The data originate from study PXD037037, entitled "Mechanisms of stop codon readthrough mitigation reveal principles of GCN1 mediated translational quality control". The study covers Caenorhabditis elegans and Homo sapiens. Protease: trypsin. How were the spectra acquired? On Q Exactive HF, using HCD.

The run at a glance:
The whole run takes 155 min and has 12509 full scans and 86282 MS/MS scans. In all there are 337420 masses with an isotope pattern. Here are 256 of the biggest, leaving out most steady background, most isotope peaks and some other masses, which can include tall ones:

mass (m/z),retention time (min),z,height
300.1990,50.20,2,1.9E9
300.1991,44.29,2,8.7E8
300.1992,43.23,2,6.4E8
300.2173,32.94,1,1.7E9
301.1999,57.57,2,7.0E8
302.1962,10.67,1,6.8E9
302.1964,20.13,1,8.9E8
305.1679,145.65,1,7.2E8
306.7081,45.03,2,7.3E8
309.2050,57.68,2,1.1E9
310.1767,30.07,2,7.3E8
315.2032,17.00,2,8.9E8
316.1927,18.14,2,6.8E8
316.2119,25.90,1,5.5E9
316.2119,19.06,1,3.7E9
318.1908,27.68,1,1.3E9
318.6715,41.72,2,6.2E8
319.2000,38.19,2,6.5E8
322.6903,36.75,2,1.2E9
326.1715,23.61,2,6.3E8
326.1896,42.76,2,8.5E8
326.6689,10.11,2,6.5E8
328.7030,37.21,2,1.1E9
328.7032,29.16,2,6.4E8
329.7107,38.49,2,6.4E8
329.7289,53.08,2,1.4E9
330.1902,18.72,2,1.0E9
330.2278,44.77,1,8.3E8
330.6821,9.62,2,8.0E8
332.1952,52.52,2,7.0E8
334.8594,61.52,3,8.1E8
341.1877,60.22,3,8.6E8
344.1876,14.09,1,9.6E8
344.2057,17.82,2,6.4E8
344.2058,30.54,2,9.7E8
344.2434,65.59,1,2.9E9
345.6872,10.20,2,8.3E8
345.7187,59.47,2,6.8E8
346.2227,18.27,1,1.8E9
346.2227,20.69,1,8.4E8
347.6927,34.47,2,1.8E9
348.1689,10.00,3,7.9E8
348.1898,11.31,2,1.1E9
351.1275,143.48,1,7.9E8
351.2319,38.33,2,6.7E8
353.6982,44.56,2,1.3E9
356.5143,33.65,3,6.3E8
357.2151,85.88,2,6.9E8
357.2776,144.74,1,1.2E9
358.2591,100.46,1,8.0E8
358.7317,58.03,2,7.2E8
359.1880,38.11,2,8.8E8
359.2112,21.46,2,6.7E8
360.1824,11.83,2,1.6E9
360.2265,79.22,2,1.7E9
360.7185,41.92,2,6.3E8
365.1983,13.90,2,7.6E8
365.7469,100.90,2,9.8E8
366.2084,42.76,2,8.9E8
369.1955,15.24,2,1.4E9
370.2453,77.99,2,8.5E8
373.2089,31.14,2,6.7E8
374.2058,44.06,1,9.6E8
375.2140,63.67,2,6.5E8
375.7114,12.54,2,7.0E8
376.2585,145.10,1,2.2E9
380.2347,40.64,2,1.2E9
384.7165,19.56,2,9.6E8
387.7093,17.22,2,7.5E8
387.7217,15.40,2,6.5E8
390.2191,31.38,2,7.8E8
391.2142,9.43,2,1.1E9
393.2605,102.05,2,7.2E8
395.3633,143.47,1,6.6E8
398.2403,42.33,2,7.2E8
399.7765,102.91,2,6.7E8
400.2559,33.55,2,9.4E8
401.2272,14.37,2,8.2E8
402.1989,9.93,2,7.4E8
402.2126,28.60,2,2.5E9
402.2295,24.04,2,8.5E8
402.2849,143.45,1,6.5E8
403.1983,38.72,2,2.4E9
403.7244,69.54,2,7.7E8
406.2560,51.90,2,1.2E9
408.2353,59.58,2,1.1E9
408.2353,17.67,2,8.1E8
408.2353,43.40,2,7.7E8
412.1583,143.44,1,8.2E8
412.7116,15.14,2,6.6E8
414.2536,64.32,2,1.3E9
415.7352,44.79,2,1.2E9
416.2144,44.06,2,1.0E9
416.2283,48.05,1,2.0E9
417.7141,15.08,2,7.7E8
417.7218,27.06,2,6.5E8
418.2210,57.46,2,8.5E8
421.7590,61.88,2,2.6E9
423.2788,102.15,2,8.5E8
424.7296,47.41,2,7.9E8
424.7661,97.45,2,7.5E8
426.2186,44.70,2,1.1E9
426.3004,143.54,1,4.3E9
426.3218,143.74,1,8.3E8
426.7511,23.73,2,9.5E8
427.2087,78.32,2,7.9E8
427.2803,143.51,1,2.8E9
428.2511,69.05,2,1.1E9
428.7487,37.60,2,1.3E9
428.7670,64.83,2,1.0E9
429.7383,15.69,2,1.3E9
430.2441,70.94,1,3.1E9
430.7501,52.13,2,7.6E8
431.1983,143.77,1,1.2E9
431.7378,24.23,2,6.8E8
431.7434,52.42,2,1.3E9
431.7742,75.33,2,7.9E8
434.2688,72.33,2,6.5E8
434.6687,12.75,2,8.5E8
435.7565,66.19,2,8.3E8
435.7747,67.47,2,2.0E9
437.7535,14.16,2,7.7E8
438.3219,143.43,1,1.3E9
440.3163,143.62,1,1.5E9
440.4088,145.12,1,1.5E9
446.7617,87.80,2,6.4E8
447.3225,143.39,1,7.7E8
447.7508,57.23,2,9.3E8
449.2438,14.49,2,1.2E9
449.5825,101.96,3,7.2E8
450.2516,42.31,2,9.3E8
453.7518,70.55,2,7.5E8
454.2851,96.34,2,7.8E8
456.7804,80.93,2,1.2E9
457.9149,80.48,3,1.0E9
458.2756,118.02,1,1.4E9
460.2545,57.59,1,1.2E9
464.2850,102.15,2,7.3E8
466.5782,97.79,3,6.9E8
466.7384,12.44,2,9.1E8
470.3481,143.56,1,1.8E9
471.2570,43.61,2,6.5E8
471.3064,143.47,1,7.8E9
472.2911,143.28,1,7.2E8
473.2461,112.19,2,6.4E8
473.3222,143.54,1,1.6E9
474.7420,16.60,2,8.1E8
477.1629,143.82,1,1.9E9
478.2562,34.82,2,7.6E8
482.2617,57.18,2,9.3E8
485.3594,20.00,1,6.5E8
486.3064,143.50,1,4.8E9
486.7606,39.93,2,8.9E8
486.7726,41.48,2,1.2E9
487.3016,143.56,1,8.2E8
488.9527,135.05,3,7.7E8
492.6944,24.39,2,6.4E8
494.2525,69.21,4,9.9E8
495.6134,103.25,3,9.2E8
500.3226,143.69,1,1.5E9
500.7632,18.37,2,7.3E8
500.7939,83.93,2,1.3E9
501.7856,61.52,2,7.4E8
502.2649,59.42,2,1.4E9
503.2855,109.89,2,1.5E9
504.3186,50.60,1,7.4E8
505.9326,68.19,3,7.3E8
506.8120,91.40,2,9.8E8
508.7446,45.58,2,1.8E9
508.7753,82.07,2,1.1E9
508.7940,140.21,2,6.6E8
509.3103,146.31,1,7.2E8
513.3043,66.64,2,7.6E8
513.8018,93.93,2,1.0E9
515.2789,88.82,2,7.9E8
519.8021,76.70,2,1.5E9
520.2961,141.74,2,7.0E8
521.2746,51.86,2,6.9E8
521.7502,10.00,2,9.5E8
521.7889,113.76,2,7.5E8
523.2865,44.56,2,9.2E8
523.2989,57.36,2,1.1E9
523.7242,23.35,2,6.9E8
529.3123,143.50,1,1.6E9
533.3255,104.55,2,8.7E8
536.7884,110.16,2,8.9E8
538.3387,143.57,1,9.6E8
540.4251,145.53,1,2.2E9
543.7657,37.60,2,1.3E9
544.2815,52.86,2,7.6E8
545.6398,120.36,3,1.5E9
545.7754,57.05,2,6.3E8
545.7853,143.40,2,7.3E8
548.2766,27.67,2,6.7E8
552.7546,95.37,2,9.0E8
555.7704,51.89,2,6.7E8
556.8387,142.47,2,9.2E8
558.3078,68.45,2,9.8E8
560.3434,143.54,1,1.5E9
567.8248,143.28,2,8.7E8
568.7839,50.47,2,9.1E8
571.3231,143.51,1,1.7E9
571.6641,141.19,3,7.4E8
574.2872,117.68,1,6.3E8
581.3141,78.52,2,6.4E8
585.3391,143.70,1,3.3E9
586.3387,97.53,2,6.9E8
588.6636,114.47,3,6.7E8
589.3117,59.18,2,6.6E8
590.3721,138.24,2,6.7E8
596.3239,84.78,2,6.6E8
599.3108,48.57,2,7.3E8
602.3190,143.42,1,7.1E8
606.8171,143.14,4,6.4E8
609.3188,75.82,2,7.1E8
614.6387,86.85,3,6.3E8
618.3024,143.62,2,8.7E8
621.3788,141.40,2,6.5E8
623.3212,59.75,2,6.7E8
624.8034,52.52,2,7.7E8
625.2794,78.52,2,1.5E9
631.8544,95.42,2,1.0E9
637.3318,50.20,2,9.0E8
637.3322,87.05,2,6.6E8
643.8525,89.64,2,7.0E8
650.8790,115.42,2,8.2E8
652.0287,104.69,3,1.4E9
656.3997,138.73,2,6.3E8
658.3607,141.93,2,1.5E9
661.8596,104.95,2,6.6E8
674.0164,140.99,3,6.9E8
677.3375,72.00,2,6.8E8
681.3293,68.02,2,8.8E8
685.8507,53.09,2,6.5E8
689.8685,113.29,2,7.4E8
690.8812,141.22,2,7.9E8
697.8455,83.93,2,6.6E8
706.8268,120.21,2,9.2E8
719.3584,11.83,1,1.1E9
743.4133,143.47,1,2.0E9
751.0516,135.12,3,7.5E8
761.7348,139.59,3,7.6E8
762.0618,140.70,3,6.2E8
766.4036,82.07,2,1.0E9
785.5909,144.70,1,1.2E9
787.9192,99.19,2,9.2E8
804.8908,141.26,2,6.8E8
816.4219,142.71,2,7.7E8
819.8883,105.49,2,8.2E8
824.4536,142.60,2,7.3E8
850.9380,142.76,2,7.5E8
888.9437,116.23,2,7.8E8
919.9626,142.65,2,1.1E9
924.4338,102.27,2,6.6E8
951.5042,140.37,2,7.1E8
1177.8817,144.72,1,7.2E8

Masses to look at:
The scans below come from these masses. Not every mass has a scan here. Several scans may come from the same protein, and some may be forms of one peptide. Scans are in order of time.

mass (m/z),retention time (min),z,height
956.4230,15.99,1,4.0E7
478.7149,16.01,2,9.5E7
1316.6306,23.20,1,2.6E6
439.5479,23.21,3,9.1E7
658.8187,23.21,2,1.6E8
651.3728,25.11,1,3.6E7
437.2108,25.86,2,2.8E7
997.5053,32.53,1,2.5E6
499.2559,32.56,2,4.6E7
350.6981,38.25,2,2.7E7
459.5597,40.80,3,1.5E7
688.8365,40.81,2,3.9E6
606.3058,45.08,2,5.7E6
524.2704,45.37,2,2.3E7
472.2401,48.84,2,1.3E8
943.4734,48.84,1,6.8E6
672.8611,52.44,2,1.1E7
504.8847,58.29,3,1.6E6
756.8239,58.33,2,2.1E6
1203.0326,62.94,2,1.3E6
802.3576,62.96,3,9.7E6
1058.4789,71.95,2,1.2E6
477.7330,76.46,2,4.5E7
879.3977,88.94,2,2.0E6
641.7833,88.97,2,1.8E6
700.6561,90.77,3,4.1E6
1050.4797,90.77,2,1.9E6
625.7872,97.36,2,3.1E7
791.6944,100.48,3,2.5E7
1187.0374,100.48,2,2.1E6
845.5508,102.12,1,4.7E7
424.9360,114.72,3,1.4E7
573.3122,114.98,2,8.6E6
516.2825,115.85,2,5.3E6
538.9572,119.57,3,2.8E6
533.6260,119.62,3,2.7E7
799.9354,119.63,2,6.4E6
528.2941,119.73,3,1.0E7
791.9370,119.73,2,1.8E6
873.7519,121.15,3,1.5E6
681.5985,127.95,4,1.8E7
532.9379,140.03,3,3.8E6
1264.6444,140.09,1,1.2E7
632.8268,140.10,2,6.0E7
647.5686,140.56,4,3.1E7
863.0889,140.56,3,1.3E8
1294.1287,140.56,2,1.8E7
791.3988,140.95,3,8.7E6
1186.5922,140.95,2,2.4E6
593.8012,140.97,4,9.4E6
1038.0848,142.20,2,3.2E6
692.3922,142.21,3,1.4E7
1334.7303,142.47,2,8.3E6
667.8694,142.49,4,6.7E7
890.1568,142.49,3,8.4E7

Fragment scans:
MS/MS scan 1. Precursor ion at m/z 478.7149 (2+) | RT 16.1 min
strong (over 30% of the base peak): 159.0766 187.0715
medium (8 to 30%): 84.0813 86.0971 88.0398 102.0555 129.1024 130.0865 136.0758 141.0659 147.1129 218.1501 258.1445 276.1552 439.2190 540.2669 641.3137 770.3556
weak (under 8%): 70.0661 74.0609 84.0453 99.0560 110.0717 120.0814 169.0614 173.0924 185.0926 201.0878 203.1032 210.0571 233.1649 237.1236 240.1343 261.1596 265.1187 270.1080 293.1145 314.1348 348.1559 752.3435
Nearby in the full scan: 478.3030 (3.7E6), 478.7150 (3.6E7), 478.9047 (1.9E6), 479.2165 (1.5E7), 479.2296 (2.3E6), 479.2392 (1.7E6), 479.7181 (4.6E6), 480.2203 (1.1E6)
Best candidate: DAETTYEK
Estimated confidence: 99%
Lower-ranked matches: none
Peaks accounted for: 147.11 is y1 | 276.16 is y2 | 439.22 is y3 | 540.27 is y4 | 641.31 is y5 | 770.36 is y6 | 187.07 is b2 | 129.10 is y1-18 | 130.09 is y1-17 | 258.14 is y2-18 | 752.34 is y6-18 | 169.06 is b2-18 | 88.04 is a1 | 159.08 is a2 | 173.09 is int AE-28 | 185.09 is int TT-18 | 201.09 is int AE | 203.10 is int TT | 237.12 is int TY-28 | 265.12 is int TY | 293.11 is int YE | 74.06 is imm T | 84.05 is imm E-18 | 84.08 is imm K-17 | 102.06 is imm E | 136.08 is imm Y

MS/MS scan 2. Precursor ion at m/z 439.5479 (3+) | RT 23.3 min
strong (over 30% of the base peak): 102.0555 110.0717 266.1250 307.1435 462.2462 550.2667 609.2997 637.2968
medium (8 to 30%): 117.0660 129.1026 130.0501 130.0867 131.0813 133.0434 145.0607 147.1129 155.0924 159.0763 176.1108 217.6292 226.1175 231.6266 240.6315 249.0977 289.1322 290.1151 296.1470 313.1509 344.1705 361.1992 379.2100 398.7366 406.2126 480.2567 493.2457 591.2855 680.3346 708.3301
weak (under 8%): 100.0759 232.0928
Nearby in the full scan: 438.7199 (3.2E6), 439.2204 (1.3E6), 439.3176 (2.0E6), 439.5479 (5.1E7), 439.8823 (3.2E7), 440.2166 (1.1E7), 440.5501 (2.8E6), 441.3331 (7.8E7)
Best candidate: HQLTEASGSVC(+57.02)K
Estimated confidence: 99%
Lower-ranked matches: none
Peaks accounted for: 147.11 is y1 | 307.14 is y2 | 406.21 is y3 | 493.25 is y4 | 550.27 is y5 | 637.30 is y6 | 708.33 is y7 | 266.13 is b2 | 379.21 is b3 | 480.26 is b4 | 240.63 is b4^2 | 609.30 is b5 | 680.33 is b6 | 129.10 is y1-18 | 130.09 is y1-17 | 289.13 is y2-18 | 290.12 is y2-17 | 249.10 is b2-17 | 361.20 is b3-18 | 462.25 is b4-18 | 231.63 is b4-18^2 | 591.29 is b5-18 | 296.15 is b5-18^2 | 117.07 is int SG-28 | 131.08 is int AS-28 | 145.06 is int SG | 159.08 is int AS | 232.09 is int SGS | 102.06 is imm E | 110.07 is imm H | 133.04 is imm C(cam)

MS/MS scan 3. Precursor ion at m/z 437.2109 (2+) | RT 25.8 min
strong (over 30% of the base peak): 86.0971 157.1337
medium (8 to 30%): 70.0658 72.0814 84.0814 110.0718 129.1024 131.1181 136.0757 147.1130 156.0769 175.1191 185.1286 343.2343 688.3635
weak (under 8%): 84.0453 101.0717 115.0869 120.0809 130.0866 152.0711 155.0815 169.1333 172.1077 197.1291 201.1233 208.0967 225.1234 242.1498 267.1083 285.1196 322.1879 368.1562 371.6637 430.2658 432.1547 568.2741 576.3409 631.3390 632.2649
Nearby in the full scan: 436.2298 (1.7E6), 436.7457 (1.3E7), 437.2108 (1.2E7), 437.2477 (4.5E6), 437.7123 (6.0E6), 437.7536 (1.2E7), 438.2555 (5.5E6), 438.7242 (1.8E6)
Best candidate: IQSLM(+15.99)EH
Estimated confidence: 60%
Lower-ranked matches: none
Peaks accounted for: 156.08 is y1 | 285.12 is y2 | 432.15 is y3 | 632.26 is y5 | 242.15 is b2 | 267.11 is y2-18 | 368.16 is y3-64 | 568.27 is y5-64 | 371.66 is y6-18^2 | 225.12 is b2-17 | 84.05 is imm E-18 | 86.10 is imm L/I | 101.07 is imm Q | 110.07 is imm H

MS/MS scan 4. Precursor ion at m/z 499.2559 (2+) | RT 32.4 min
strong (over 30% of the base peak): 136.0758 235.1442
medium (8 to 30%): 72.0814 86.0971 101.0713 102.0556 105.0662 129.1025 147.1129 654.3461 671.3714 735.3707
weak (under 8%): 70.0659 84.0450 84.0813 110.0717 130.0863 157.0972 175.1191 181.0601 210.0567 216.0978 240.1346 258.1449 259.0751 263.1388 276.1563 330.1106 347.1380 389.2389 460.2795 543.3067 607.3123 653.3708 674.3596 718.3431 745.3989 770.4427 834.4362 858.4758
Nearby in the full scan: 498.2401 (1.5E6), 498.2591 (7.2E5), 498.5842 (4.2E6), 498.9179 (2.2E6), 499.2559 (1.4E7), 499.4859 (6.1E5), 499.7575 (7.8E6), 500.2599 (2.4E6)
Best candidate: YVQM(+15.99)ALEK
Estimated confidence: 99%
Lower-ranked matches: none
Peaks accounted for: 147.11 is y1 | 276.16 is y2 | 389.24 is y3 | 460.28 is y4 | 607.31 is y5 | 735.37 is y6 | 834.44 is y7 | 263.14 is b2 | 129.10 is y1-18 | 130.09 is y1-17 | 258.14 is y2-18 | 671.37 is y6-64 | 718.34 is y6-17 | 770.44 is y7-64 | 235.14 is a2 | 347.14 is int QM(+15.99)A | 72.08 is imm V | 84.05 is imm E-18 | 84.08 is imm K-17 | 86.10 is imm L/I | 101.07 is imm Q | 102.06 is imm E | 136.08 is imm Y

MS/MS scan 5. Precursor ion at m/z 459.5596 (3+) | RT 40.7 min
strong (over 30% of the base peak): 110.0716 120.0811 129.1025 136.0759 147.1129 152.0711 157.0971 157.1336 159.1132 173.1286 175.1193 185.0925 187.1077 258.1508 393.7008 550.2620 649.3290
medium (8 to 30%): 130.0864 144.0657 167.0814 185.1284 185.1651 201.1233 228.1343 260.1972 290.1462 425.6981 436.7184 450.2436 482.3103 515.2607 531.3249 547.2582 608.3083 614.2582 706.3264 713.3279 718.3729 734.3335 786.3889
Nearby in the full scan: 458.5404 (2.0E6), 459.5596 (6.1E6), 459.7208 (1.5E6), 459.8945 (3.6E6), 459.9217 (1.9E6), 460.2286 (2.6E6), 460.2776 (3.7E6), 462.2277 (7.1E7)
Best candidate: PSVAATHVYEM(+15.99)R
Estimated confidence: 99%
Lower-ranked matches: none
Peaks accounted for: 175.12 is y1 | 614.26 is y4 | 713.33 is y5 | 425.70 is y6^2 | 547.26 is y9^2 | 185.09 is b2 | 550.26 is y4-64 | 649.33 is y5-64 | 786.39 is y6-64 | 393.70 is y6-64^2 | 515.26 is y9-64^2 | 167.08 is b2-18 | 157.10 is a2 | 110.07 is imm H | 136.08 is imm Y

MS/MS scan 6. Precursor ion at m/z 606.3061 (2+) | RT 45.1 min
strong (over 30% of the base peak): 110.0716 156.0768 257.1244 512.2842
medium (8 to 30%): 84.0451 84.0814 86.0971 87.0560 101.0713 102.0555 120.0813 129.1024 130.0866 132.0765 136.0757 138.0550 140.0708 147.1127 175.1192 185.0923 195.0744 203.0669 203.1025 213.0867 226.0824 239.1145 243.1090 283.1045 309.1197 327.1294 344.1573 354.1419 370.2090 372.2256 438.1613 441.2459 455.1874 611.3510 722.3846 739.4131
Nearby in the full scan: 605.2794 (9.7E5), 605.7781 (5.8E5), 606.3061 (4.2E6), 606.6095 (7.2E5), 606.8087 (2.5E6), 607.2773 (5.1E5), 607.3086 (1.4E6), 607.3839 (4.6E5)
Best candidate: ETNQQVAALTH
Estimated confidence: 99%
Lower-ranked matches: none
Peaks accounted for: 156.08 is y1 | 257.12 is y2 | 370.21 is y3 | 441.25 is y4 | 512.28 is y5 | 611.35 is y6 | 739.41 is y7 | 239.11 is y2-18 | 722.38 is y7-17 | 213.09 is b2-18 | 327.13 is b3-18 | 455.19 is b4-18 | 102.06 is a1 | 203.10 is a2 | 243.11 is int NQ | 344.16 is int TNQ | 84.05 is imm E-18 | 86.10 is imm L/I | 87.06 is imm N | 101.07 is imm Q | 110.07 is imm H

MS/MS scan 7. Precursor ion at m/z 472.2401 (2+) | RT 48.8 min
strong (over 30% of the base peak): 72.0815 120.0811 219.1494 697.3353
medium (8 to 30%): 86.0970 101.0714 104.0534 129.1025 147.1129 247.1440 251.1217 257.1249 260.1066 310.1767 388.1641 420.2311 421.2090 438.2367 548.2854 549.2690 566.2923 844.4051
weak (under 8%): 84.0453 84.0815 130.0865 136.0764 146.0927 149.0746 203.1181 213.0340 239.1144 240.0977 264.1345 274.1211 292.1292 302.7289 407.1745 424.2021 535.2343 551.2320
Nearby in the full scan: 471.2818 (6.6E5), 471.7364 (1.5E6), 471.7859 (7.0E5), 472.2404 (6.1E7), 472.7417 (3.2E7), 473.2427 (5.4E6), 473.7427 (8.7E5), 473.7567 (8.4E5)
Best candidate: VFMQQYK
Estimated confidence: 99%
Lower-ranked matches: none
Peaks accounted for: 147.11 is y1 | 310.18 is y2 | 438.24 is y3 | 566.29 is y4 | 697.34 is y5 | 844.41 is y6 | 247.14 is b2 | 129.10 is y1-18 | 130.09 is y1-17 | 421.21 is y3-17 | 548.29 is y4-18 | 549.27 is y4-17 | 219.15 is a2 | 257.12 is int QQ | 260.11 is int MQ | 264.13 is int QY-28 | 292.13 is int QY | 388.16 is int MQQ | 407.17 is int FMQ | 535.23 is int FMQQ | 551.23 is int MQQY | 72.08 is imm V | 84.05 is imm Q-17 | 84.08 is imm K-17 | 101.07 is imm Q | 104.05 is imm M | 120.08 is imm F | 136.08 is imm Y

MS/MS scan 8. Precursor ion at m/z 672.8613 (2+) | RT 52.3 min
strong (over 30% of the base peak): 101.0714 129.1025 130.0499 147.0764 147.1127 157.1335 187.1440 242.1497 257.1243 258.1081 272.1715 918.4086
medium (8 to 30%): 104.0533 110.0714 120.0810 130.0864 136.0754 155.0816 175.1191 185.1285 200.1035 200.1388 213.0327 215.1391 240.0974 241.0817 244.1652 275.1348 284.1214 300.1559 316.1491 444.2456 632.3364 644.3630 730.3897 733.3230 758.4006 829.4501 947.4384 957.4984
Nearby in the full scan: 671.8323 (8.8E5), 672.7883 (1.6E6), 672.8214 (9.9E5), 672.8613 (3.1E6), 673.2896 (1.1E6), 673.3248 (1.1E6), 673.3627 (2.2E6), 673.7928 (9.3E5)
Best candidate: KSEVTVNAQLQQ
Estimated confidence: 99%
Lower-ranked matches: none
Peaks accounted for: 147.08 is y1 | 275.13 is y2 | 444.25 is b4 | 644.36 is b6 | 758.40 is b7 | 957.50 is b9 | 130.05 is y1-17 | 257.12 is y2-18 | 258.11 is y2-17 | 316.15 is int SEV | 101.07 is imm Q

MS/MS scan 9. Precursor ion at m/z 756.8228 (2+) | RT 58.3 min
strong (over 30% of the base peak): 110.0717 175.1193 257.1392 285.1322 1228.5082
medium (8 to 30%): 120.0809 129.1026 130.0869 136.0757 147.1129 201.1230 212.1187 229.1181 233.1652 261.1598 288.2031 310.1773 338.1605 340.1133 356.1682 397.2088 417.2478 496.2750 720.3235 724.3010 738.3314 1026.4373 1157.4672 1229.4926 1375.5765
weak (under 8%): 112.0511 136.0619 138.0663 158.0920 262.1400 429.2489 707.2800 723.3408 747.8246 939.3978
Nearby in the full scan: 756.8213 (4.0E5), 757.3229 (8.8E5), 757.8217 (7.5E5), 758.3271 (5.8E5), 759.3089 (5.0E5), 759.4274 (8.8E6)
Best candidate: HFAMSTNPC(+57.02)YQ(+0.98)R
Estimated confidence: 95%
Lower-ranked matches: none
Peaks accounted for: 175.12 is y1 | 724.30 is y5 | 939.40 is y7 | 1026.44 is y8 | 1157.47 is y9 | 1228.51 is y10 | 1375.58 is y11 | 285.13 is b2 | 356.17 is b3 | 158.09 is y1-17 | 707.28 is y5-17 | 338.16 is b3-18 | 257.14 is a2 | 747.82 is precursor-18^2 | 110.07 is imm H | 120.08 is imm F | 136.08 is imm Y

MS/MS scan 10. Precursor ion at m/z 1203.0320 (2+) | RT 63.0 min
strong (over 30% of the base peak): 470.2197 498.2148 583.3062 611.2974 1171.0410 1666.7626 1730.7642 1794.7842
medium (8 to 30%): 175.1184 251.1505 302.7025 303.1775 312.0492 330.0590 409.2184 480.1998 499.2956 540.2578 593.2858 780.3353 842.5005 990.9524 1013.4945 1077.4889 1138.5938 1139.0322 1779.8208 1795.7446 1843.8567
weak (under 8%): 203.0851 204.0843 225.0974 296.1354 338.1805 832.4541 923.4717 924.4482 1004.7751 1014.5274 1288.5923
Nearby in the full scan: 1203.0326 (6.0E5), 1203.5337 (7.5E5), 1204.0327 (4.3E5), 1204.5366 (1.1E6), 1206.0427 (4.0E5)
Best candidate: MAASHLPESEQM(+15.99)PSLNSM(+15.99)EQR
Estimated confidence: 90%
Lower-ranked matches: none
Peaks accounted for: 175.12 is y1 | 303.18 is y2 | 780.34 is y6 | 1077.49 is y9 | 1794.78 is y15 | 203.09 is b2 | 498.21 is b5 | 611.30 is b6 | 1288.59 is y11-64 | 1730.76 is y15-64 | 1843.86 is y16-64 | 480.20 is b5-18 | 593.29 is b6-18 | 470.22 is a5 | 583.31 is a6 | 296.14 is int ASH | 338.18 is int SHL | 409.22 is int ASHL

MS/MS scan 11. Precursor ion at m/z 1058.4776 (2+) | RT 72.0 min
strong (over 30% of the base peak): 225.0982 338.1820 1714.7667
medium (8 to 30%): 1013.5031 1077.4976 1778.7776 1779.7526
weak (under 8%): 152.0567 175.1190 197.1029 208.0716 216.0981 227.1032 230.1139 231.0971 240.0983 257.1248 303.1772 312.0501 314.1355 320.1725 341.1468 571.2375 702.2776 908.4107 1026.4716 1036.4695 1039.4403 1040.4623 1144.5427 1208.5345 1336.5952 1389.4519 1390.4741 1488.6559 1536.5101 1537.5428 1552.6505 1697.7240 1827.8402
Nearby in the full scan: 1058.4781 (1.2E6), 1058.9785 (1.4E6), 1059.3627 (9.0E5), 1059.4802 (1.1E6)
Against scan 10, this peptide measures about 289.11 Da lighter. Recurring here: that scan's y1, y2 and y9.
Best candidate: SHLPESEQMPSLNSM(+15.99)EQR
Estimated confidence: 75%
Lower-ranked matches: SHLPESEQMP(+15.99)SLNSMEQR [15%]
Fragments explained for the first candidate: 175.12 is y1 | 303.18 is y2 | 1077.50 is y9 | 1208.53 is y10 | 1778.78 is y15 | 225.10 is b2 | 338.18 is b3 | 908.41 is b8 | 1039.44 is b9 | 1013.50 is y9-64 | 1144.54 is y10-64 | 1714.77 is y15-64 | 320.17 is b3-18 | 197.10 is a2 | 1026.47 is precursor-64^2 | 227.10 is int PE | 314.14 is int PES | 571.24 is int PESEQ | 702.28 is int PESEQM

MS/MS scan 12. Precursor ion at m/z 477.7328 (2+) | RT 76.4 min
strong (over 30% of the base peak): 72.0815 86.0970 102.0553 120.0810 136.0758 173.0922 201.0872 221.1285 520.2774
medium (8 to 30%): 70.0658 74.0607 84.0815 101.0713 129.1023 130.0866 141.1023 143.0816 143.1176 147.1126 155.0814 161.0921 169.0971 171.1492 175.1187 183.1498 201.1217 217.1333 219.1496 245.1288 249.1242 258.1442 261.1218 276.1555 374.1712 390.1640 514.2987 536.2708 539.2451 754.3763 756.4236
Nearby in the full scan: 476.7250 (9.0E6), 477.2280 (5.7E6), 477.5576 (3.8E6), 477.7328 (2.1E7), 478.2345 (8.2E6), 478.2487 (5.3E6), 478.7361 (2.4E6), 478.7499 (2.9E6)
Best candidate: AEFAP(+15.99)FEK
Estimated confidence: 65%
Lower-ranked matches: none
Peaks accounted for: 147.11 is y1 | 276.16 is y2 | 536.27 is y4 | 754.38 is y6 | 201.09 is b2 | 129.10 is y1-18 | 130.09 is y1-17 | 258.14 is y2-18 | 173.09 is a2 | 390.16 is int P(+15.99)FE | 70.07 is imm P | 84.08 is imm K-17 | 102.06 is imm E | 120.08 is imm F

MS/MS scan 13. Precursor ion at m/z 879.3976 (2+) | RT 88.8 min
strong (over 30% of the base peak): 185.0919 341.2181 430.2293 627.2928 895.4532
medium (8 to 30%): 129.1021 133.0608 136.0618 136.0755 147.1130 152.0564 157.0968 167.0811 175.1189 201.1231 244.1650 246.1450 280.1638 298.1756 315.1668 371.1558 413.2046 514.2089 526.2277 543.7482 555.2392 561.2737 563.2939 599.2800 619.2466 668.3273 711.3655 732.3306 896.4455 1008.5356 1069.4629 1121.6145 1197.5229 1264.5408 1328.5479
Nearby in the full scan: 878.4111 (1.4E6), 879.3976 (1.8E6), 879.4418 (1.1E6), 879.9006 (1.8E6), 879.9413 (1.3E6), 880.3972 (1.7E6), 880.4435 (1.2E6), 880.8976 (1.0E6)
Best candidate: M(+15.99)AASHLPESEQMPSLN
Estimated confidence: 70%
Lower-ranked matches: MAASH(+15.99)LPESEQMPSLN [20%]
Fragments explained for the first candidate: 133.06 is y1 | 246.15 is y2 | 430.23 is y4 | 561.27 is y5 | 514.21 is b5 | 627.29 is b6 | 1069.46 is b10 | 1197.52 is b11 | 315.17 is y3-18 | 413.20 is y4-17 | 563.29 is b6-64 | 526.23 is b10-18^2 | 280.16 is int PSL-18 | 298.18 is int PSL

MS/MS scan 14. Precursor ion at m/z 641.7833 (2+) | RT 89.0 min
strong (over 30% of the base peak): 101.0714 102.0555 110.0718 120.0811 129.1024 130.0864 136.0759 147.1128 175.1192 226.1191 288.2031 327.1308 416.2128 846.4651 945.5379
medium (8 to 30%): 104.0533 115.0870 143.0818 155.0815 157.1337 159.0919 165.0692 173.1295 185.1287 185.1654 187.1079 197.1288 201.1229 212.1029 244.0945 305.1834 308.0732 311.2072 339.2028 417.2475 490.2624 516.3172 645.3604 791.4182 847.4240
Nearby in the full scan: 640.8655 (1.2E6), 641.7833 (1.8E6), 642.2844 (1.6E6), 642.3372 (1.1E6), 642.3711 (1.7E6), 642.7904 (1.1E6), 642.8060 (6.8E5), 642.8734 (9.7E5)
Best candidate: M(+15.99)C(+57.02)QW(+15.99)EVEIR
Estimated confidence: 90%
Lower-ranked matches: none
Peaks accounted for: 175.12 is y1 | 288.20 is y2 | 417.25 is y3 | 516.32 is y4 | 645.36 is y5 | 847.42 is y6 | 308.07 is b2 | 101.07 is imm Q | 102.06 is imm E | 104.05 is imm M | 159.09 is imm W

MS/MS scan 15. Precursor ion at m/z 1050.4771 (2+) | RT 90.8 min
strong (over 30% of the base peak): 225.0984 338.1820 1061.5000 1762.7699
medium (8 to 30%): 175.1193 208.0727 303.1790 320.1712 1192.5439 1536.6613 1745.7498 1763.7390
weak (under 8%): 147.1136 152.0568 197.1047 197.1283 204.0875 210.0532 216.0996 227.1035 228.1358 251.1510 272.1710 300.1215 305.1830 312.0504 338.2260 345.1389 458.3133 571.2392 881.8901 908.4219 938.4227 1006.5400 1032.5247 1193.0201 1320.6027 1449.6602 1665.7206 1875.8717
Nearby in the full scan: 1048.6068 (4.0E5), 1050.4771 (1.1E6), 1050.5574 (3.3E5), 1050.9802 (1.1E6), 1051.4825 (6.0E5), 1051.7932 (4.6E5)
Best candidate: SHLPESEQMPSLNSMEQR
Estimated confidence: 99%
Lower-ranked matches: none
Peaks accounted for: 175.12 is y1 | 303.18 is y2 | 1061.50 is y9 | 1192.54 is y10 | 1320.60 is y11 | 1449.66 is y12 | 1536.66 is y13 | 1665.72 is y14 | 1762.77 is y15 | 881.89 is y15^2 | 1875.87 is y16 | 938.42 is y16^2 | 225.10 is b2 | 338.18 is b3 | 908.42 is b8 | 1745.75 is y15-17 | 320.17 is b3-18 | 197.10 is a2 | 227.10 is int PE | 228.14 is int LN | 251.15 is int HL | 345.14 is int SEQ | 571.24 is int PESEQ

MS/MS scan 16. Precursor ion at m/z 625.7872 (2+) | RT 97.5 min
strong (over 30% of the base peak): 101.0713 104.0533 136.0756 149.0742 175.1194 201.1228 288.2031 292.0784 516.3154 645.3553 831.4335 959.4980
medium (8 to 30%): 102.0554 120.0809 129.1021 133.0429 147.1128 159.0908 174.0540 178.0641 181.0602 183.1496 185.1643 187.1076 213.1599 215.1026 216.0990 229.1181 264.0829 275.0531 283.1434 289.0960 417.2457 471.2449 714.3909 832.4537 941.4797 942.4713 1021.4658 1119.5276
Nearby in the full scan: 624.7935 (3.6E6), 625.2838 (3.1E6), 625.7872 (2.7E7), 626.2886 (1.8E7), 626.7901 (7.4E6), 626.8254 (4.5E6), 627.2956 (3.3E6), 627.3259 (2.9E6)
Compared with scan 14, this peptide measures about 31.99 Da lighter. The peaks in common include that scan's y1, y2, y3, y4 and y5.
Best candidate: MC(+57.02)QWEVEIR
Estimated confidence: 99%
Lower-ranked matches: none
Peaks accounted for: 175.12 is y1 | 288.20 is y2 | 417.25 is y3 | 516.32 is y4 | 645.36 is y5 | 831.43 is y6 | 959.50 is y7 | 1119.53 is y8 | 292.08 is b2 | 941.48 is y7-18 | 942.47 is y7-17 | 471.24 is y7-18^2 | 264.08 is a2 | 201.12 is int EV-28 | 229.12 is int EV | 289.10 is int C(+57.02)Q | 101.07 is imm Q | 102.06 is imm E | 104.05 is imm M | 133.04 is imm C(cam) | 159.09 is imm W

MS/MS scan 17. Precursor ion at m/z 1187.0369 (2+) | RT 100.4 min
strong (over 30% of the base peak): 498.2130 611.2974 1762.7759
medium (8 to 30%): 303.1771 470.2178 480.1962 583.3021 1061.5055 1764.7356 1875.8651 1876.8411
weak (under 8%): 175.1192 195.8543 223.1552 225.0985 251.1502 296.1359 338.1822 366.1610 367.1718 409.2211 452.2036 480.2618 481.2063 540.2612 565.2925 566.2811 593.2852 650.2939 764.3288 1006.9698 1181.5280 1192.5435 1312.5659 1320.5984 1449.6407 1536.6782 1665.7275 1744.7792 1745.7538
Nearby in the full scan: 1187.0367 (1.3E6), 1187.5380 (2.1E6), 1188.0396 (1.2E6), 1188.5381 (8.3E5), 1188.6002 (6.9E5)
Relative to scan 10, this peptide measures about 31.99 Da lighter. The peaks in common include scan 10's b5, b6, y1 and y2. Moved by the same mass: scan 10's y15 to 1762.78.
Best candidate: MAASHLPESEQMPSLNSMEQR
Estimated confidence: 99%
Lower-ranked matches: none
Peaks accounted for: 175.12 is y1 | 303.18 is y2 | 650.29 is y5 | 764.33 is y6 | 1061.51 is y9 | 1192.54 is y10 | 1320.60 is y11 | 1449.64 is y12 | 1536.68 is y13 | 1665.73 is y14 | 1762.78 is y15 | 1875.87 is y16 | 1006.97 is y17^2 | 498.21 is b5 | 611.30 is b6 | 1181.53 is b11 | 1312.57 is b12 | 1744.78 is y15-18 | 1745.75 is y15-17 | 593.29 is b6-18 | 470.22 is a5 | 583.30 is a6 | 223.16 is int HL-28 | 225.10 is int SH | 251.15 is int HL | 296.14 is int ASH | 338.18 is int SHL | 367.17 is int AASH | 409.22 is int ASHL

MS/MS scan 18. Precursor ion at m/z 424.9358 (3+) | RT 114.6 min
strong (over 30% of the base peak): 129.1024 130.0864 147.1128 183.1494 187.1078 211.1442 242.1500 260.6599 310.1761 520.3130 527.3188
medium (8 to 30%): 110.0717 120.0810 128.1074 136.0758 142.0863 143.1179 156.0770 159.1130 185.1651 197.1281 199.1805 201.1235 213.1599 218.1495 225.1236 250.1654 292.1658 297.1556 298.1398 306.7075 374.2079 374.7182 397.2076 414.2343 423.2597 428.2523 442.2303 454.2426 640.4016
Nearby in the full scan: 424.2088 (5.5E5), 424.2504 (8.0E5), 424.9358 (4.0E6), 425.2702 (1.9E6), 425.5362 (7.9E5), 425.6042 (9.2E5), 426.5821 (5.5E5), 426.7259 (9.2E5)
Best candidate: IQK(+58.01)VLLPIYK
Estimated confidence: 75%
Lower-ranked matches: none
Peaks accounted for: 147.11 is y1 | 310.18 is y2 | 423.26 is y3 | 520.31 is y4 | 260.66 is y4^2 | 242.15 is b2 | 428.25 is b3 | 527.32 is b4 | 640.40 is b5 | 129.10 is y1-18 | 130.09 is y1-17 | 292.17 is y2-18 | 225.12 is b2-17 | 183.15 is int LP-28 | 185.17 is int VL-28 | 211.14 is int LP | 213.16 is int VL | 374.21 is int PIY | 414.23 is int QK(+58.01)V | 136.08 is imm Y

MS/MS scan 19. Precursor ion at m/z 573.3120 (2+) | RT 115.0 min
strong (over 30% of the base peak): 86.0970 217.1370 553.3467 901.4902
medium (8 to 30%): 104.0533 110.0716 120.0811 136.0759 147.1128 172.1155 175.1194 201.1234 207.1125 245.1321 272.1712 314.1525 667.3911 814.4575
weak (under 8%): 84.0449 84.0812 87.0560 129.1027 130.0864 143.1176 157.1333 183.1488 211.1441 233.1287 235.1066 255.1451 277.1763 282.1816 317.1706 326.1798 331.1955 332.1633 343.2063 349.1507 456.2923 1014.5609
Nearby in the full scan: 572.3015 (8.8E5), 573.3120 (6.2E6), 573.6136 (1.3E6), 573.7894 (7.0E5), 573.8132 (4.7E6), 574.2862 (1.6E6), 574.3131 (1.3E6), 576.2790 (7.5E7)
Best candidate: MISFNPIAPR
Estimated confidence: 99%
Lower-ranked matches: none
Peaks accounted for: 175.12 is y1 | 272.17 is y2 | 343.21 is y3 | 456.29 is y4 | 553.35 is y5 | 277.18 is y5^2 | 667.39 is y6 | 814.46 is y7 | 901.49 is y8 | 1014.56 is y9 | 245.13 is b2 | 332.16 is b3 | 255.15 is y2-17 | 326.18 is y3-17 | 314.15 is b3-18 | 217.14 is a2 | 183.15 is int PI-28 | 201.12 is int IS | 207.11 is int SF-28 | 211.14 is int PI | 235.11 is int SF | 282.18 is int PIA | 349.15 is int SFN | 86.10 is imm L/I | 87.06 is imm N | 104.05 is imm M | 120.08 is imm F

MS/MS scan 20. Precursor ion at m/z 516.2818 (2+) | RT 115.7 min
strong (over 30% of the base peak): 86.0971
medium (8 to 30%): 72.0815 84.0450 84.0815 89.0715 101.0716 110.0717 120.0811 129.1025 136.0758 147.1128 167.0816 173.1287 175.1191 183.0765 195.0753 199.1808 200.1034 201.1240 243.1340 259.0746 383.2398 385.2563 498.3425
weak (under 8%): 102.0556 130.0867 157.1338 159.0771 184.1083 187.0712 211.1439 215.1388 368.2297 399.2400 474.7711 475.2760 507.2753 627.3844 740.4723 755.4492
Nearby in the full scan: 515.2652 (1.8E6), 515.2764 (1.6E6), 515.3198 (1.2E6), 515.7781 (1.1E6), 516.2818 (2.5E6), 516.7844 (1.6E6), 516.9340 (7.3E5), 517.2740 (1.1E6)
Best candidate: no confident match

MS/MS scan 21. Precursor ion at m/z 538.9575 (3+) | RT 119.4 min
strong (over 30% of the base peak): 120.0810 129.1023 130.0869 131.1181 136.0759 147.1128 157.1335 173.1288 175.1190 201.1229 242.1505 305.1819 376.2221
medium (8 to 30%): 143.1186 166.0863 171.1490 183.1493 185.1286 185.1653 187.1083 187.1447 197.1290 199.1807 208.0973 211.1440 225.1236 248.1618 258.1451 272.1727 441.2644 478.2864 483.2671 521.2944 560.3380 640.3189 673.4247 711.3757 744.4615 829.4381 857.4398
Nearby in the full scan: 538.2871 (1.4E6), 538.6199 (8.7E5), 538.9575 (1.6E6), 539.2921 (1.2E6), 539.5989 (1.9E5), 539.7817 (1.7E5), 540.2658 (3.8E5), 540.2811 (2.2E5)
Best candidate: IQSLM(+31.99)EHALAIAGTK
Estimated confidence: 85%
Lower-ranked matches: none
Peaks accounted for: 147.11 is y1 | 248.16 is y2 | 305.18 is y3 | 376.22 is y4 | 560.34 is y6 | 673.42 is y7 | 744.46 is y8 | 441.26 is y9^2 | 242.15 is b2 | 129.10 is y1-18 | 130.09 is y1-17 | 225.12 is b2-17

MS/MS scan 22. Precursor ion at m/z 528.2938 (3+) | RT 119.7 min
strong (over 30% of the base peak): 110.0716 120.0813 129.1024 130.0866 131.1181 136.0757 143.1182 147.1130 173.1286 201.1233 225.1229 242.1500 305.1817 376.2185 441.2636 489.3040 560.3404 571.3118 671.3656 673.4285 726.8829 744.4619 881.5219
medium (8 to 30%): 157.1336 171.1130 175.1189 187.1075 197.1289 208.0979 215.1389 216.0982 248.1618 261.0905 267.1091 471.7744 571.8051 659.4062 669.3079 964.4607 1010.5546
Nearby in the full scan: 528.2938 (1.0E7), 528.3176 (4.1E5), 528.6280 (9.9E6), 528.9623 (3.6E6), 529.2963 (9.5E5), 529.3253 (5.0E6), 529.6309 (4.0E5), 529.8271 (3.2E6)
Relative to scan 21, this peptide measures about 31.99 Da lighter. Recurring here: scan 21's y1, y2, y3, y4, y6, y7, y8 and y9^2.
Best candidate: IQSLMEHALAIAGTK
Estimated confidence: 99%
Lower-ranked matches: none
Peaks accounted for: 147.11 is y1 | 248.16 is y2 | 305.18 is y3 | 376.22 is y4 | 489.30 is y5 | 560.34 is y6 | 673.43 is y7 | 744.46 is y8 | 881.52 is y9 | 441.26 is y9^2 | 1010.55 is y10 | 571.31 is y11^2 | 671.37 is y13^2 | 242.15 is b2 | 129.10 is y1-18 | 130.09 is y1-17 | 726.88 is y14-17^2 | 225.12 is b2-17 | 173.13 is int SL-28 | 201.12 is int SL | 216.10 is int QS | 261.09 is int ME | 267.11 is int EH | 110.07 is imm H

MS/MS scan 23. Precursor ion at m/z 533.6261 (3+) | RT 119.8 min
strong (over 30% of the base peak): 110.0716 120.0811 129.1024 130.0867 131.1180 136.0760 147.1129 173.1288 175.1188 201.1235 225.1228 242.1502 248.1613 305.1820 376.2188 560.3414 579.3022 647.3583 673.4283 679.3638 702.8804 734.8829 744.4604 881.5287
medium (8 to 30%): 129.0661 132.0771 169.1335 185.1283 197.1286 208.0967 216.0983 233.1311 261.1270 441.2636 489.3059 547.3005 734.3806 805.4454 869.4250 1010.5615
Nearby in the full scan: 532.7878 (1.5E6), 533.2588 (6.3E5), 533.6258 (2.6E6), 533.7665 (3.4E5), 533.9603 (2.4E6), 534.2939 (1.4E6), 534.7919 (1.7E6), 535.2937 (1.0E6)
Compared with scan 22, this peptide measures about 16.00 Da heavier. The peaks in common include that scan's y4, y5, y6, y7, y8, y9, y9^2 and y10. Moved by the same mass, divided by the ion's charge: that scan's y11^2 to 579.30, y13^2 to 679.36.
Best candidate: IQSLM(+15.99)EHALAIAGTK
Estimated confidence: 99%
Lower-ranked matches: none
Peaks accounted for: 147.11 is y1 | 248.16 is y2 | 305.18 is y3 | 376.22 is y4 | 489.31 is y5 | 560.34 is y6 | 673.43 is y7 | 744.46 is y8 | 881.53 is y9 | 441.26 is y9^2 | 1010.56 is y10 | 579.30 is y11^2 | 679.36 is y13^2 | 242.15 is b2 | 129.10 is y1-18 | 130.09 is y1-17 | 547.30 is y11-64^2 | 647.36 is y13-64^2 | 734.38 is y14-18^2 | 734.88 is y14-17^2 | 225.12 is b2-17 | 129.07 is int AG | 173.13 is int SL-28 | 185.13 is int AL | 201.12 is int SL | 216.10 is int QS | 233.13 is int LM(+15.99)-28 | 261.13 is int LM(+15.99) | 110.07 is imm H

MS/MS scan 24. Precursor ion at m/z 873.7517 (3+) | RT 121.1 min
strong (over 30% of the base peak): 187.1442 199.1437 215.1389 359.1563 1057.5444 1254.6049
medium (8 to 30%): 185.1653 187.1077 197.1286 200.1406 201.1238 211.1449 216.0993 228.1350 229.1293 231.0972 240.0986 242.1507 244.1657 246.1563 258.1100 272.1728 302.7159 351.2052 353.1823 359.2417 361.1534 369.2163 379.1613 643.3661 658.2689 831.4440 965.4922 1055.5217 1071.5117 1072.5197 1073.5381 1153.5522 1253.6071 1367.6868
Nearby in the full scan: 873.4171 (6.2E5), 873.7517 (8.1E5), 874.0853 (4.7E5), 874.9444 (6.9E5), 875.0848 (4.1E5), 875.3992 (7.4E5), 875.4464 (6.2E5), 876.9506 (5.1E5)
Best candidate: TITEQIQEVENNM(+31.99)PETSHFLAR
Estimated confidence: 35%
Lower-ranked matches: none
Peaks accounted for: 246.16 is y2 | 359.24 is y3 | 643.37 is y5 | 831.44 is y7 | 1057.54 is y9 | 215.14 is b2 | 229.13 is y2-17 | 197.13 is b2-18 | 187.14 is a2 | 359.16 is int TEQ

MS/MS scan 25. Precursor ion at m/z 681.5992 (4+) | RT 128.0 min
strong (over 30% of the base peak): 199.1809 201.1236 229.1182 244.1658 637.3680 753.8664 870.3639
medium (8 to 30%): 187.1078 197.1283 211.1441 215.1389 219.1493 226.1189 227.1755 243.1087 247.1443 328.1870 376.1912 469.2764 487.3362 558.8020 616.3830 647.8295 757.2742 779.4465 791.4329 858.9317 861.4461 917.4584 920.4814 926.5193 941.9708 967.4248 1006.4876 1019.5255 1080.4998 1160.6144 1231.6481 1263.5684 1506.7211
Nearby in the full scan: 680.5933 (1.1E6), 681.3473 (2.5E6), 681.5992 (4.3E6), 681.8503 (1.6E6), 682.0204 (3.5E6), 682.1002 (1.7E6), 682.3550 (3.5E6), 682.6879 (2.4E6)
Best candidate: LLNQELEFETHHAAYFYEAIRK at M+1
Estimated confidence: 90%
Lower-ranked matches: none
Peaks accounted for: 487.34 is y4 | 616.38 is y5 | 779.45 is y6 | 926.52 is y7 | 1160.61 is y9 | 1231.65 is y10 | 941.97 is y15^2 | 1006.49 is y16^2 | 227.18 is b2 | 469.28 is b4 | 199.18 is a2

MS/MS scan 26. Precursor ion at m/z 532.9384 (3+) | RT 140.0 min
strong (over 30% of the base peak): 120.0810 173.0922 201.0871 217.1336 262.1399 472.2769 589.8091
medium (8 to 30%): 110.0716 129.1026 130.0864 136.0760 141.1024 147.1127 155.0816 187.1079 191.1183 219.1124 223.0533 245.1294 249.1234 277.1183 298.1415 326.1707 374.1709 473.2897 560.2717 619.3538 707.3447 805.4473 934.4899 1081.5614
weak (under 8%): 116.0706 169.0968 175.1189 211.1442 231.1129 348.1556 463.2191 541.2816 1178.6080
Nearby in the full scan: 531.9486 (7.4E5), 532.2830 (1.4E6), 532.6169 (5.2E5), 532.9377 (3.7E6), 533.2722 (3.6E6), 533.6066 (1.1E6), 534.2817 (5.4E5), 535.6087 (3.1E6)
Best candidate: AEFAPFEK(+58.01)FPLDK
Estimated confidence: 75%
Lower-ranked matches: none
Peaks accounted for: 147.11 is y1 | 262.14 is y2 | 472.28 is y4 | 805.45 is y6 | 934.49 is y7 | 1081.56 is y8 | 541.28 is y8^2 | 1178.61 is y9 | 589.81 is y9^2 | 201.09 is b2 | 348.16 is b3 | 129.10 is y1-18 | 130.09 is y1-17 | 173.09 is a2 | 141.10 is int AP-28 | 169.10 is int AP | 191.12 is int FA-28 | 211.14 is int PL | 217.13 is int PF-28 | 219.11 is int FA | 245.13 is int PF | 249.12 is int EF-28 | 277.12 is int EF | 326.17 is int PLD | 374.17 is int PFE | 463.22 is int FEK(+58.01) | 560.27 is int PFEK(+58.01) | 707.34 is int PFEK(+58.01)F | 120.08 is imm F

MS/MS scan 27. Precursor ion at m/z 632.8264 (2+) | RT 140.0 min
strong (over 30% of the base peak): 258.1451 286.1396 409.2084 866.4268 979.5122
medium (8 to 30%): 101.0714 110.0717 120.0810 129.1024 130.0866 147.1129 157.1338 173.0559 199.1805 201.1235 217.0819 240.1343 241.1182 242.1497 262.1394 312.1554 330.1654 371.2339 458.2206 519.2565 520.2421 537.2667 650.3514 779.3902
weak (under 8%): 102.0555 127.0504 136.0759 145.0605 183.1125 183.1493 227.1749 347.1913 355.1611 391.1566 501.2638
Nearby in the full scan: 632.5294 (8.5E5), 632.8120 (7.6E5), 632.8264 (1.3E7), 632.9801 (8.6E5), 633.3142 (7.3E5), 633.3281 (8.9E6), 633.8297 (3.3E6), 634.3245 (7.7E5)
Best candidate: N(+0.98)GLISELQFDK
Estimated confidence: 98%
Lower-ranked matches: none
Peaks accounted for: 147.11 is y1 | 262.14 is y2 | 409.21 is y3 | 537.27 is y4 | 650.35 is y5 | 779.39 is y6 | 866.43 is y7 | 979.51 is y8 | 173.06 is b2 | 286.14 is b3 | 129.10 is y1-18 | 130.09 is y1-17 | 519.26 is y4-18 | 520.24 is y4-17 | 145.06 is a2 | 258.15 is a3 | 183.11 is int IS-18 | 199.18 is int LI-28 | 201.12 is int IS | 217.08 is int SE | 227.17 is int LI | 242.15 is int LQ | 312.16 is int ISE-18 | 330.17 is int ISE | 101.07 is imm Q | 102.06 is imm E | 120.08 is imm F

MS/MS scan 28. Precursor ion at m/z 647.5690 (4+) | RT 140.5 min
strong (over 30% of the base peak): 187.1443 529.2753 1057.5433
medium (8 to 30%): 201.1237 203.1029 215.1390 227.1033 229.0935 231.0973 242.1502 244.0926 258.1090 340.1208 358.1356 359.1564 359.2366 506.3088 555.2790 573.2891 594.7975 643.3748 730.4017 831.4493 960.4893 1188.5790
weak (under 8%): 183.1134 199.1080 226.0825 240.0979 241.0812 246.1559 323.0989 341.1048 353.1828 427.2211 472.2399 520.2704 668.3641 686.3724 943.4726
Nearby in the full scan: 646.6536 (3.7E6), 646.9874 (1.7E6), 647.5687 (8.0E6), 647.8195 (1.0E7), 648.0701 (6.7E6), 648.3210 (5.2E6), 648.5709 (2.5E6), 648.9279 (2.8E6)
Best candidate: TITEQIQEVENNMPETSHFLAR
Estimated confidence: 99%
Lower-ranked matches: none
Peaks accounted for: 246.16 is y2 | 359.24 is y3 | 506.31 is y4 | 643.37 is y5 | 730.40 is y6 | 831.45 is y7 | 960.49 is y8 | 1057.54 is y9 | 529.28 is y9^2 | 353.18 is y9^3 | 1188.58 is y10 | 594.80 is y10^2 | 215.14 is b2 | 573.29 is b5 | 686.37 is b6 | 943.47 is b8 | 472.24 is y8-17^2 | 520.27 is y9-18^2 | 427.22 is b4-18 | 555.28 is b5-18 | 668.36 is b6-18 | 187.14 is a2 | 199.11 is int PE-28 | 203.10 is int TE-28 | 226.08 is int EN-18 | 227.10 is int PE | 229.09 is int NN | 231.10 is int TE | 240.10 is int EQ-18 | 242.15 is int QI | 244.09 is int EN | 258.11 is int EQ | 358.14 is int ENN | 359.16 is int TEQ

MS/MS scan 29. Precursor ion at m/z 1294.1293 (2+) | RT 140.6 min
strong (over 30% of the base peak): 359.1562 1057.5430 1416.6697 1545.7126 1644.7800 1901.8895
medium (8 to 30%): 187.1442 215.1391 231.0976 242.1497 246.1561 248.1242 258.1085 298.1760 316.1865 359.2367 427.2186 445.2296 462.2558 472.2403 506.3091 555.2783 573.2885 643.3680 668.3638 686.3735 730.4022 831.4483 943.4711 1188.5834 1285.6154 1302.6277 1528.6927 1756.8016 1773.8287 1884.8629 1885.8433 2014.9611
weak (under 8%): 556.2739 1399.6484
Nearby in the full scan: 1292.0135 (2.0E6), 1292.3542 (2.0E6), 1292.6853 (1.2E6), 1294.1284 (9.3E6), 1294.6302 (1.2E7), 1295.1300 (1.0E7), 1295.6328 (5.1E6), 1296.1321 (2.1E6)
The same neutral mass as scan 28, at another charge and at about the same time. Recurring here: that scan's y2, y3, y4, y5, y6, y7, y9 and y10.
Best candidate: TITEQIQEVENNMPETSHFLAR
Estimated confidence: 99%
Lower-ranked matches: none
Peaks accounted for: 246.16 is y2 | 359.24 is y3 | 506.31 is y4 | 643.37 is y5 | 730.40 is y6 | 831.45 is y7 | 1057.54 is y9 | 1188.58 is y10 | 1302.63 is y11 | 1416.67 is y12 | 1545.71 is y13 | 1644.78 is y14 | 1773.83 is y15 | 1901.89 is y16 | 2014.96 is y17 | 215.14 is b2 | 316.19 is b3 | 445.23 is b4 | 573.29 is b5 | 686.37 is b6 | 943.47 is b8 | 1756.80 is b15 | 1528.69 is y13-17 | 1884.86 is y16-17 | 298.18 is b3-18 | 427.22 is b4-18 | 555.28 is b5-18 | 668.36 is b6-18 | 187.14 is a2 | 231.10 is int TE | 242.15 is int QI | 258.11 is int EQ | 359.16 is int TEQ | 472.24 is int ITEQ

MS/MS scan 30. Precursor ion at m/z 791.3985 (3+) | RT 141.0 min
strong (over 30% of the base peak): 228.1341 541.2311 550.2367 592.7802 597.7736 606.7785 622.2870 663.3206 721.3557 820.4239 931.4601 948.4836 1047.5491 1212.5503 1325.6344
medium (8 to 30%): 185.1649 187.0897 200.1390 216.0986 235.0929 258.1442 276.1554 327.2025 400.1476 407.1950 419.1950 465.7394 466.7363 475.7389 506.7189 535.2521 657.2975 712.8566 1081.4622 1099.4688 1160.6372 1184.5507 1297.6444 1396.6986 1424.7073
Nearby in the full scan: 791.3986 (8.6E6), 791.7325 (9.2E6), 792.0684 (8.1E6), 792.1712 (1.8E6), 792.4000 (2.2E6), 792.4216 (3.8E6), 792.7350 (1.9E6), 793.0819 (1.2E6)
Best candidate: MMHTRPEESLLVQVVSQMEK
Estimated confidence: 99%
Lower-ranked matches: none
Peaks accounted for: 276.16 is y2 | 407.20 is y3 | 535.25 is y4 | 622.29 is y5 | 721.36 is y6 | 820.42 is y7 | 948.48 is y8 | 1047.55 is y9 | 1160.64 is y10 | 400.15 is b3 | 657.30 is b5 | 506.72 is b8^2 | 1099.47 is b9 | 550.24 is b9^2 | 1212.55 is b10 | 606.78 is b10^2 | 1325.63 is b11 | 663.32 is b11^2 | 1424.71 is b12 | 712.86 is b12^2 | 258.14 is y2-18 | 931.46 is y8-17 | 465.74 is y8-18^2 | 1081.46 is b9-18 | 541.23 is b9-18^2 | 597.77 is b10-18^2 | 235.09 is a2 | 1184.55 is a10 | 1297.64 is a11 | 200.14 is int VQ-28 | 216.10 is int SQ | 228.13 is int VQ | 327.20 is int VQV

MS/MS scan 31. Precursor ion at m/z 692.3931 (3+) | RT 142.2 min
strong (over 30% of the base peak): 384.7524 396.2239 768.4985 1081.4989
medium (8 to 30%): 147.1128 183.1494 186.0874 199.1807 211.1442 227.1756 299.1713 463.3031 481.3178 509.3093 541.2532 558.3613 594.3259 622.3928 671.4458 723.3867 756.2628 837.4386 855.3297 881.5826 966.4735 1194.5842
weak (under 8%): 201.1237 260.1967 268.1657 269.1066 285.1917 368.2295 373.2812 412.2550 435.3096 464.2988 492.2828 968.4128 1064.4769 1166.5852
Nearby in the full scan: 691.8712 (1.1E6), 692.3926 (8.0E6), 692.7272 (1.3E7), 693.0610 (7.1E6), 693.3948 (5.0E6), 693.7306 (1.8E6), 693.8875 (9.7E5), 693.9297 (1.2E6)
Best candidate: ILVHMENEDILPLGQILK
Estimated confidence: 99%
Lower-ranked matches: none
Peaks accounted for: 147.11 is y1 | 260.20 is y2 | 373.28 is y3 | 558.36 is y5 | 671.45 is y6 | 768.50 is y7 | 384.75 is y7^2 | 881.58 is y8 | 227.18 is b2 | 463.30 is b4 | 723.39 is b6 | 966.47 is b8 | 1081.50 is b9 | 541.25 is b9^2 | 1194.58 is b10 | 1064.48 is b9-17 | 199.18 is a2 | 435.31 is a4 | 1166.59 is a10 | 183.15 is int LP-28 | 186.09 is int GQ | 211.14 is int LP | 268.17 is int PLG | 269.11 is int HM | 299.17 is int LGQ | 396.22 is int PLGQ | 412.26 is int LGQI | 509.31 is int PLGQI | 622.39 is int PLGQIL

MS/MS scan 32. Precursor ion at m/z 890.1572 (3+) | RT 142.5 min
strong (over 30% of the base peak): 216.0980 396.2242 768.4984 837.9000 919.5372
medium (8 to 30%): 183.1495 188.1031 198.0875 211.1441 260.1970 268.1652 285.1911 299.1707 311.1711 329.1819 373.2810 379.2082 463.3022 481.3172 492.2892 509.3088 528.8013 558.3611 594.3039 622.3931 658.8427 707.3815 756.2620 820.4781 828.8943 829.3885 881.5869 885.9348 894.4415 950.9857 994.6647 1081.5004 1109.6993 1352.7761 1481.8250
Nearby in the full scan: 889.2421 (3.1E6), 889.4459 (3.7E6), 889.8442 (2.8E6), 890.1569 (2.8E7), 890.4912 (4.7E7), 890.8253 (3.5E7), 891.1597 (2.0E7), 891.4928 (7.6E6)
Compared with scan 31, this peptide measures about 593.29 Da heavier. Shared peaks include that scan's y2, y3, y5, y7 and y8. Shifted by that mass, divided by the ion's charge: that scan's b9^2 to 837.90 (b14^2 here).
Best candidate: NTIQHILVHMENEDILPLGQILK
Estimated confidence: 99%
Lower-ranked matches: none
Peaks accounted for: 260.20 is y2 | 373.28 is y3 | 558.36 is y5 | 768.50 is y7 | 881.59 is y8 | 994.66 is y9 | 1109.70 is y10 | 1352.78 is y12 | 1481.83 is y13 | 216.10 is b2 | 329.18 is b3 | 594.30 is b5 | 707.38 is b6 | 919.54 is b8 | 528.80 is b9^2 | 658.84 is b11^2 | 837.90 is b14^2 | 894.44 is b15^2 | 950.99 is b16^2 | 198.09 is b2-18 | 311.17 is b3-18 | 828.89 is b14-18^2 | 829.39 is b14-17^2 | 885.93 is b15-17^2 | 188.10 is a2 | 183.15 is int LP-28 | 211.14 is int LP | 268.17 is int PLG | 299.17 is int LGQ | 379.21 is int IQH | 396.22 is int PLGQ | 463.30 is int HILV | 509.31 is int PLGQI | 622.39 is int PLGQIL

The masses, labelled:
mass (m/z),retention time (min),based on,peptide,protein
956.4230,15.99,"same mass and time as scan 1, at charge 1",DAETTYEK,vit-2 (or a close relative)
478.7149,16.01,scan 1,DAETTYEK,vit-2 (or a close relative)
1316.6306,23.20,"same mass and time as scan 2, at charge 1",HQLTEASGSVC(+57.02)K,vit-2
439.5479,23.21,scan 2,HQLTEASGSVC(+57.02)K,vit-2
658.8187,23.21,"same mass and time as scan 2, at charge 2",HQLTEASGSVC(+57.02)K,vit-2
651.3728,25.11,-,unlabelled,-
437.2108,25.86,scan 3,IQSLM(+15.99)EH (uncertain),"vit-2 (or a close relative), if the peptide is right"
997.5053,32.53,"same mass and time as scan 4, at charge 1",YVQM(+15.99)ALEK,vit-2 (or a close relative)
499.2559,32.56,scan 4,YVQM(+15.99)ALEK,vit-2 (or a close relative)
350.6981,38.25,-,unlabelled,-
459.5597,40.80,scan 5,PSVAATHVYEM(+15.99)R,vit-2 (or a close relative)
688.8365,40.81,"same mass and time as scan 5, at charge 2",PSVAATHVYEM(+15.99)R,vit-2 (or a close relative)
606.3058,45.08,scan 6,ETNQQVAALTH,vit-2 (or a close relative)
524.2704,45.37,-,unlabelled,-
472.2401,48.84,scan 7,VFMQQYK,vit-2 (or a close relative)
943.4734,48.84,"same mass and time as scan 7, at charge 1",VFMQQYK,vit-2 (or a close relative)
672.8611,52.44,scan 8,KSEVTVNAQLQQ,vit-2 (or a close relative)
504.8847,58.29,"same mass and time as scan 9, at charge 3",HFAMSTNPC(+57.02)YQ(+0.98)R,vit-2
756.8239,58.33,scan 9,HFAMSTNPC(+57.02)YQ(+0.98)R,vit-2
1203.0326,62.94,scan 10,MAASHLPESEQM(+15.99)PSLNSM(+15.99)EQR,vit-2
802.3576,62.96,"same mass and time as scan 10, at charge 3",MAASHLPESEQM(+15.99)PSLNSM(+15.99)EQR,vit-2
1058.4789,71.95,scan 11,SHLPESEQMPSLNSM(+15.99)EQR (site uncertain),vit-2
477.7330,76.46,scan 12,AEFAP(+15.99)FEK (uncertain),"vit-2 (or a close relative), if the peptide is right"
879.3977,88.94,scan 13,M(+15.99)AASHLPESEQMPSLN (site uncertain),vit-2
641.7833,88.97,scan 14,M(+15.99)C(+57.02)QW(+15.99)EVEIR,vit-2 (or a close relative)
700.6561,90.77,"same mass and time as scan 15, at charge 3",SHLPESEQMPSLNSMEQR,vit-2
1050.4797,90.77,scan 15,SHLPESEQMPSLNSMEQR,vit-2
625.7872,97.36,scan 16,MC(+57.02)QWEVEIR,vit-2 (or a close relative)
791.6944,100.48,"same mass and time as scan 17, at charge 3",MAASHLPESEQMPSLNSMEQR,vit-2
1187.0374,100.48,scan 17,MAASHLPESEQMPSLNSMEQR,vit-2
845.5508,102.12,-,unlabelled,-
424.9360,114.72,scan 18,IQK(+58.01)VLLPIYK (uncertain),"vit-2 (or a close relative), if the peptide is right"
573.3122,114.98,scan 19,MISFNPIAPR,vit-2 (or a close relative)
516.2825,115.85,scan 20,unlabelled,-
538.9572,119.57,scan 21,IQSLM(+31.99)EHALAIAGTK,vit-2 (or a close relative)
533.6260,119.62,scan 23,IQSLM(+15.99)EHALAIAGTK,vit-2 (or a close relative)
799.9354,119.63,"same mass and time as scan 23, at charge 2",IQSLM(+15.99)EHALAIAGTK,vit-2 (or a close relative)
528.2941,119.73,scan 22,IQSLMEHALAIAGTK,vit-2 (or a close relative)
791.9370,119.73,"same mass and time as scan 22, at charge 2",IQSLMEHALAIAGTK,vit-2 (or a close relative)
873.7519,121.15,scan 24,TITEQIQEVENNM(+31.99)PETSHFLAR (only a guess),"vit-2, if the peptide is right"
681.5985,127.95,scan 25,LLNQELEFETHHAAYFYEAIRK at M+1,vit-2
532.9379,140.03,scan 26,AEFAPFEK(+58.01)FPLDK (uncertain),"vit-2 (or a close relative), if the peptide is right"
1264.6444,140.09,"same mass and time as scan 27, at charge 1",N(+0.98)GLISELQFDK,vit-2
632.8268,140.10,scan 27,N(+0.98)GLISELQFDK,vit-2
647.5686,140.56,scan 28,TITEQIQEVENNMPETSHFLAR,vit-2
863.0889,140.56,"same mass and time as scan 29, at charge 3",TITEQIQEVENNMPETSHFLAR,vit-2
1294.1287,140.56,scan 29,TITEQIQEVENNMPETSHFLAR,vit-2
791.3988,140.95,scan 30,MMHTRPEESLLVQVVSQMEK,vit-2 (or a close relative)
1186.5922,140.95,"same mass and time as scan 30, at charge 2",MMHTRPEESLLVQVVSQMEK,vit-2 (or a close relative)
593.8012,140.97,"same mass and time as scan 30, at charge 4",MMHTRPEESLLVQVVSQMEK,vit-2 (or a close relative)
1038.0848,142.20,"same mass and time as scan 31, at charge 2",ILVHMENEDILPLGQILK,vit-2
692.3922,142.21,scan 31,ILVHMENEDILPLGQILK,vit-2
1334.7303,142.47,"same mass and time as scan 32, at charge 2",NTIQHILVHMENEDILPLGQILK,vit-2
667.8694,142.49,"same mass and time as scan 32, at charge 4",NTIQHILVHMENEDILPLGQILK,vit-2
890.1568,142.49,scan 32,NTIQHILVHMENEDILPLGQILK,vit-2

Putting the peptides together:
- Scans 1, 2, 4, 5, 6, 7, 8, 9, 10, 11, 13, 14, 15, 16, 17, 19, 21, 22, 23, 25, 27, 28, 29, 30, 31 and 32: 20 peptides of Vitellogenin-2 (vit-2, P05690). These scans cover residues 77-97, 117-127, 143-152, 338-359, 387-424, 494-508, 584-614, 619-630, 716-723, 812-833, 875-886, 1106-1114, 1166-1177 and 1300-1311 of its 1613 residues. 10 of the peptides could also come from a close relative. Scans 3, 12, 18, 24 and 26 may belong here too.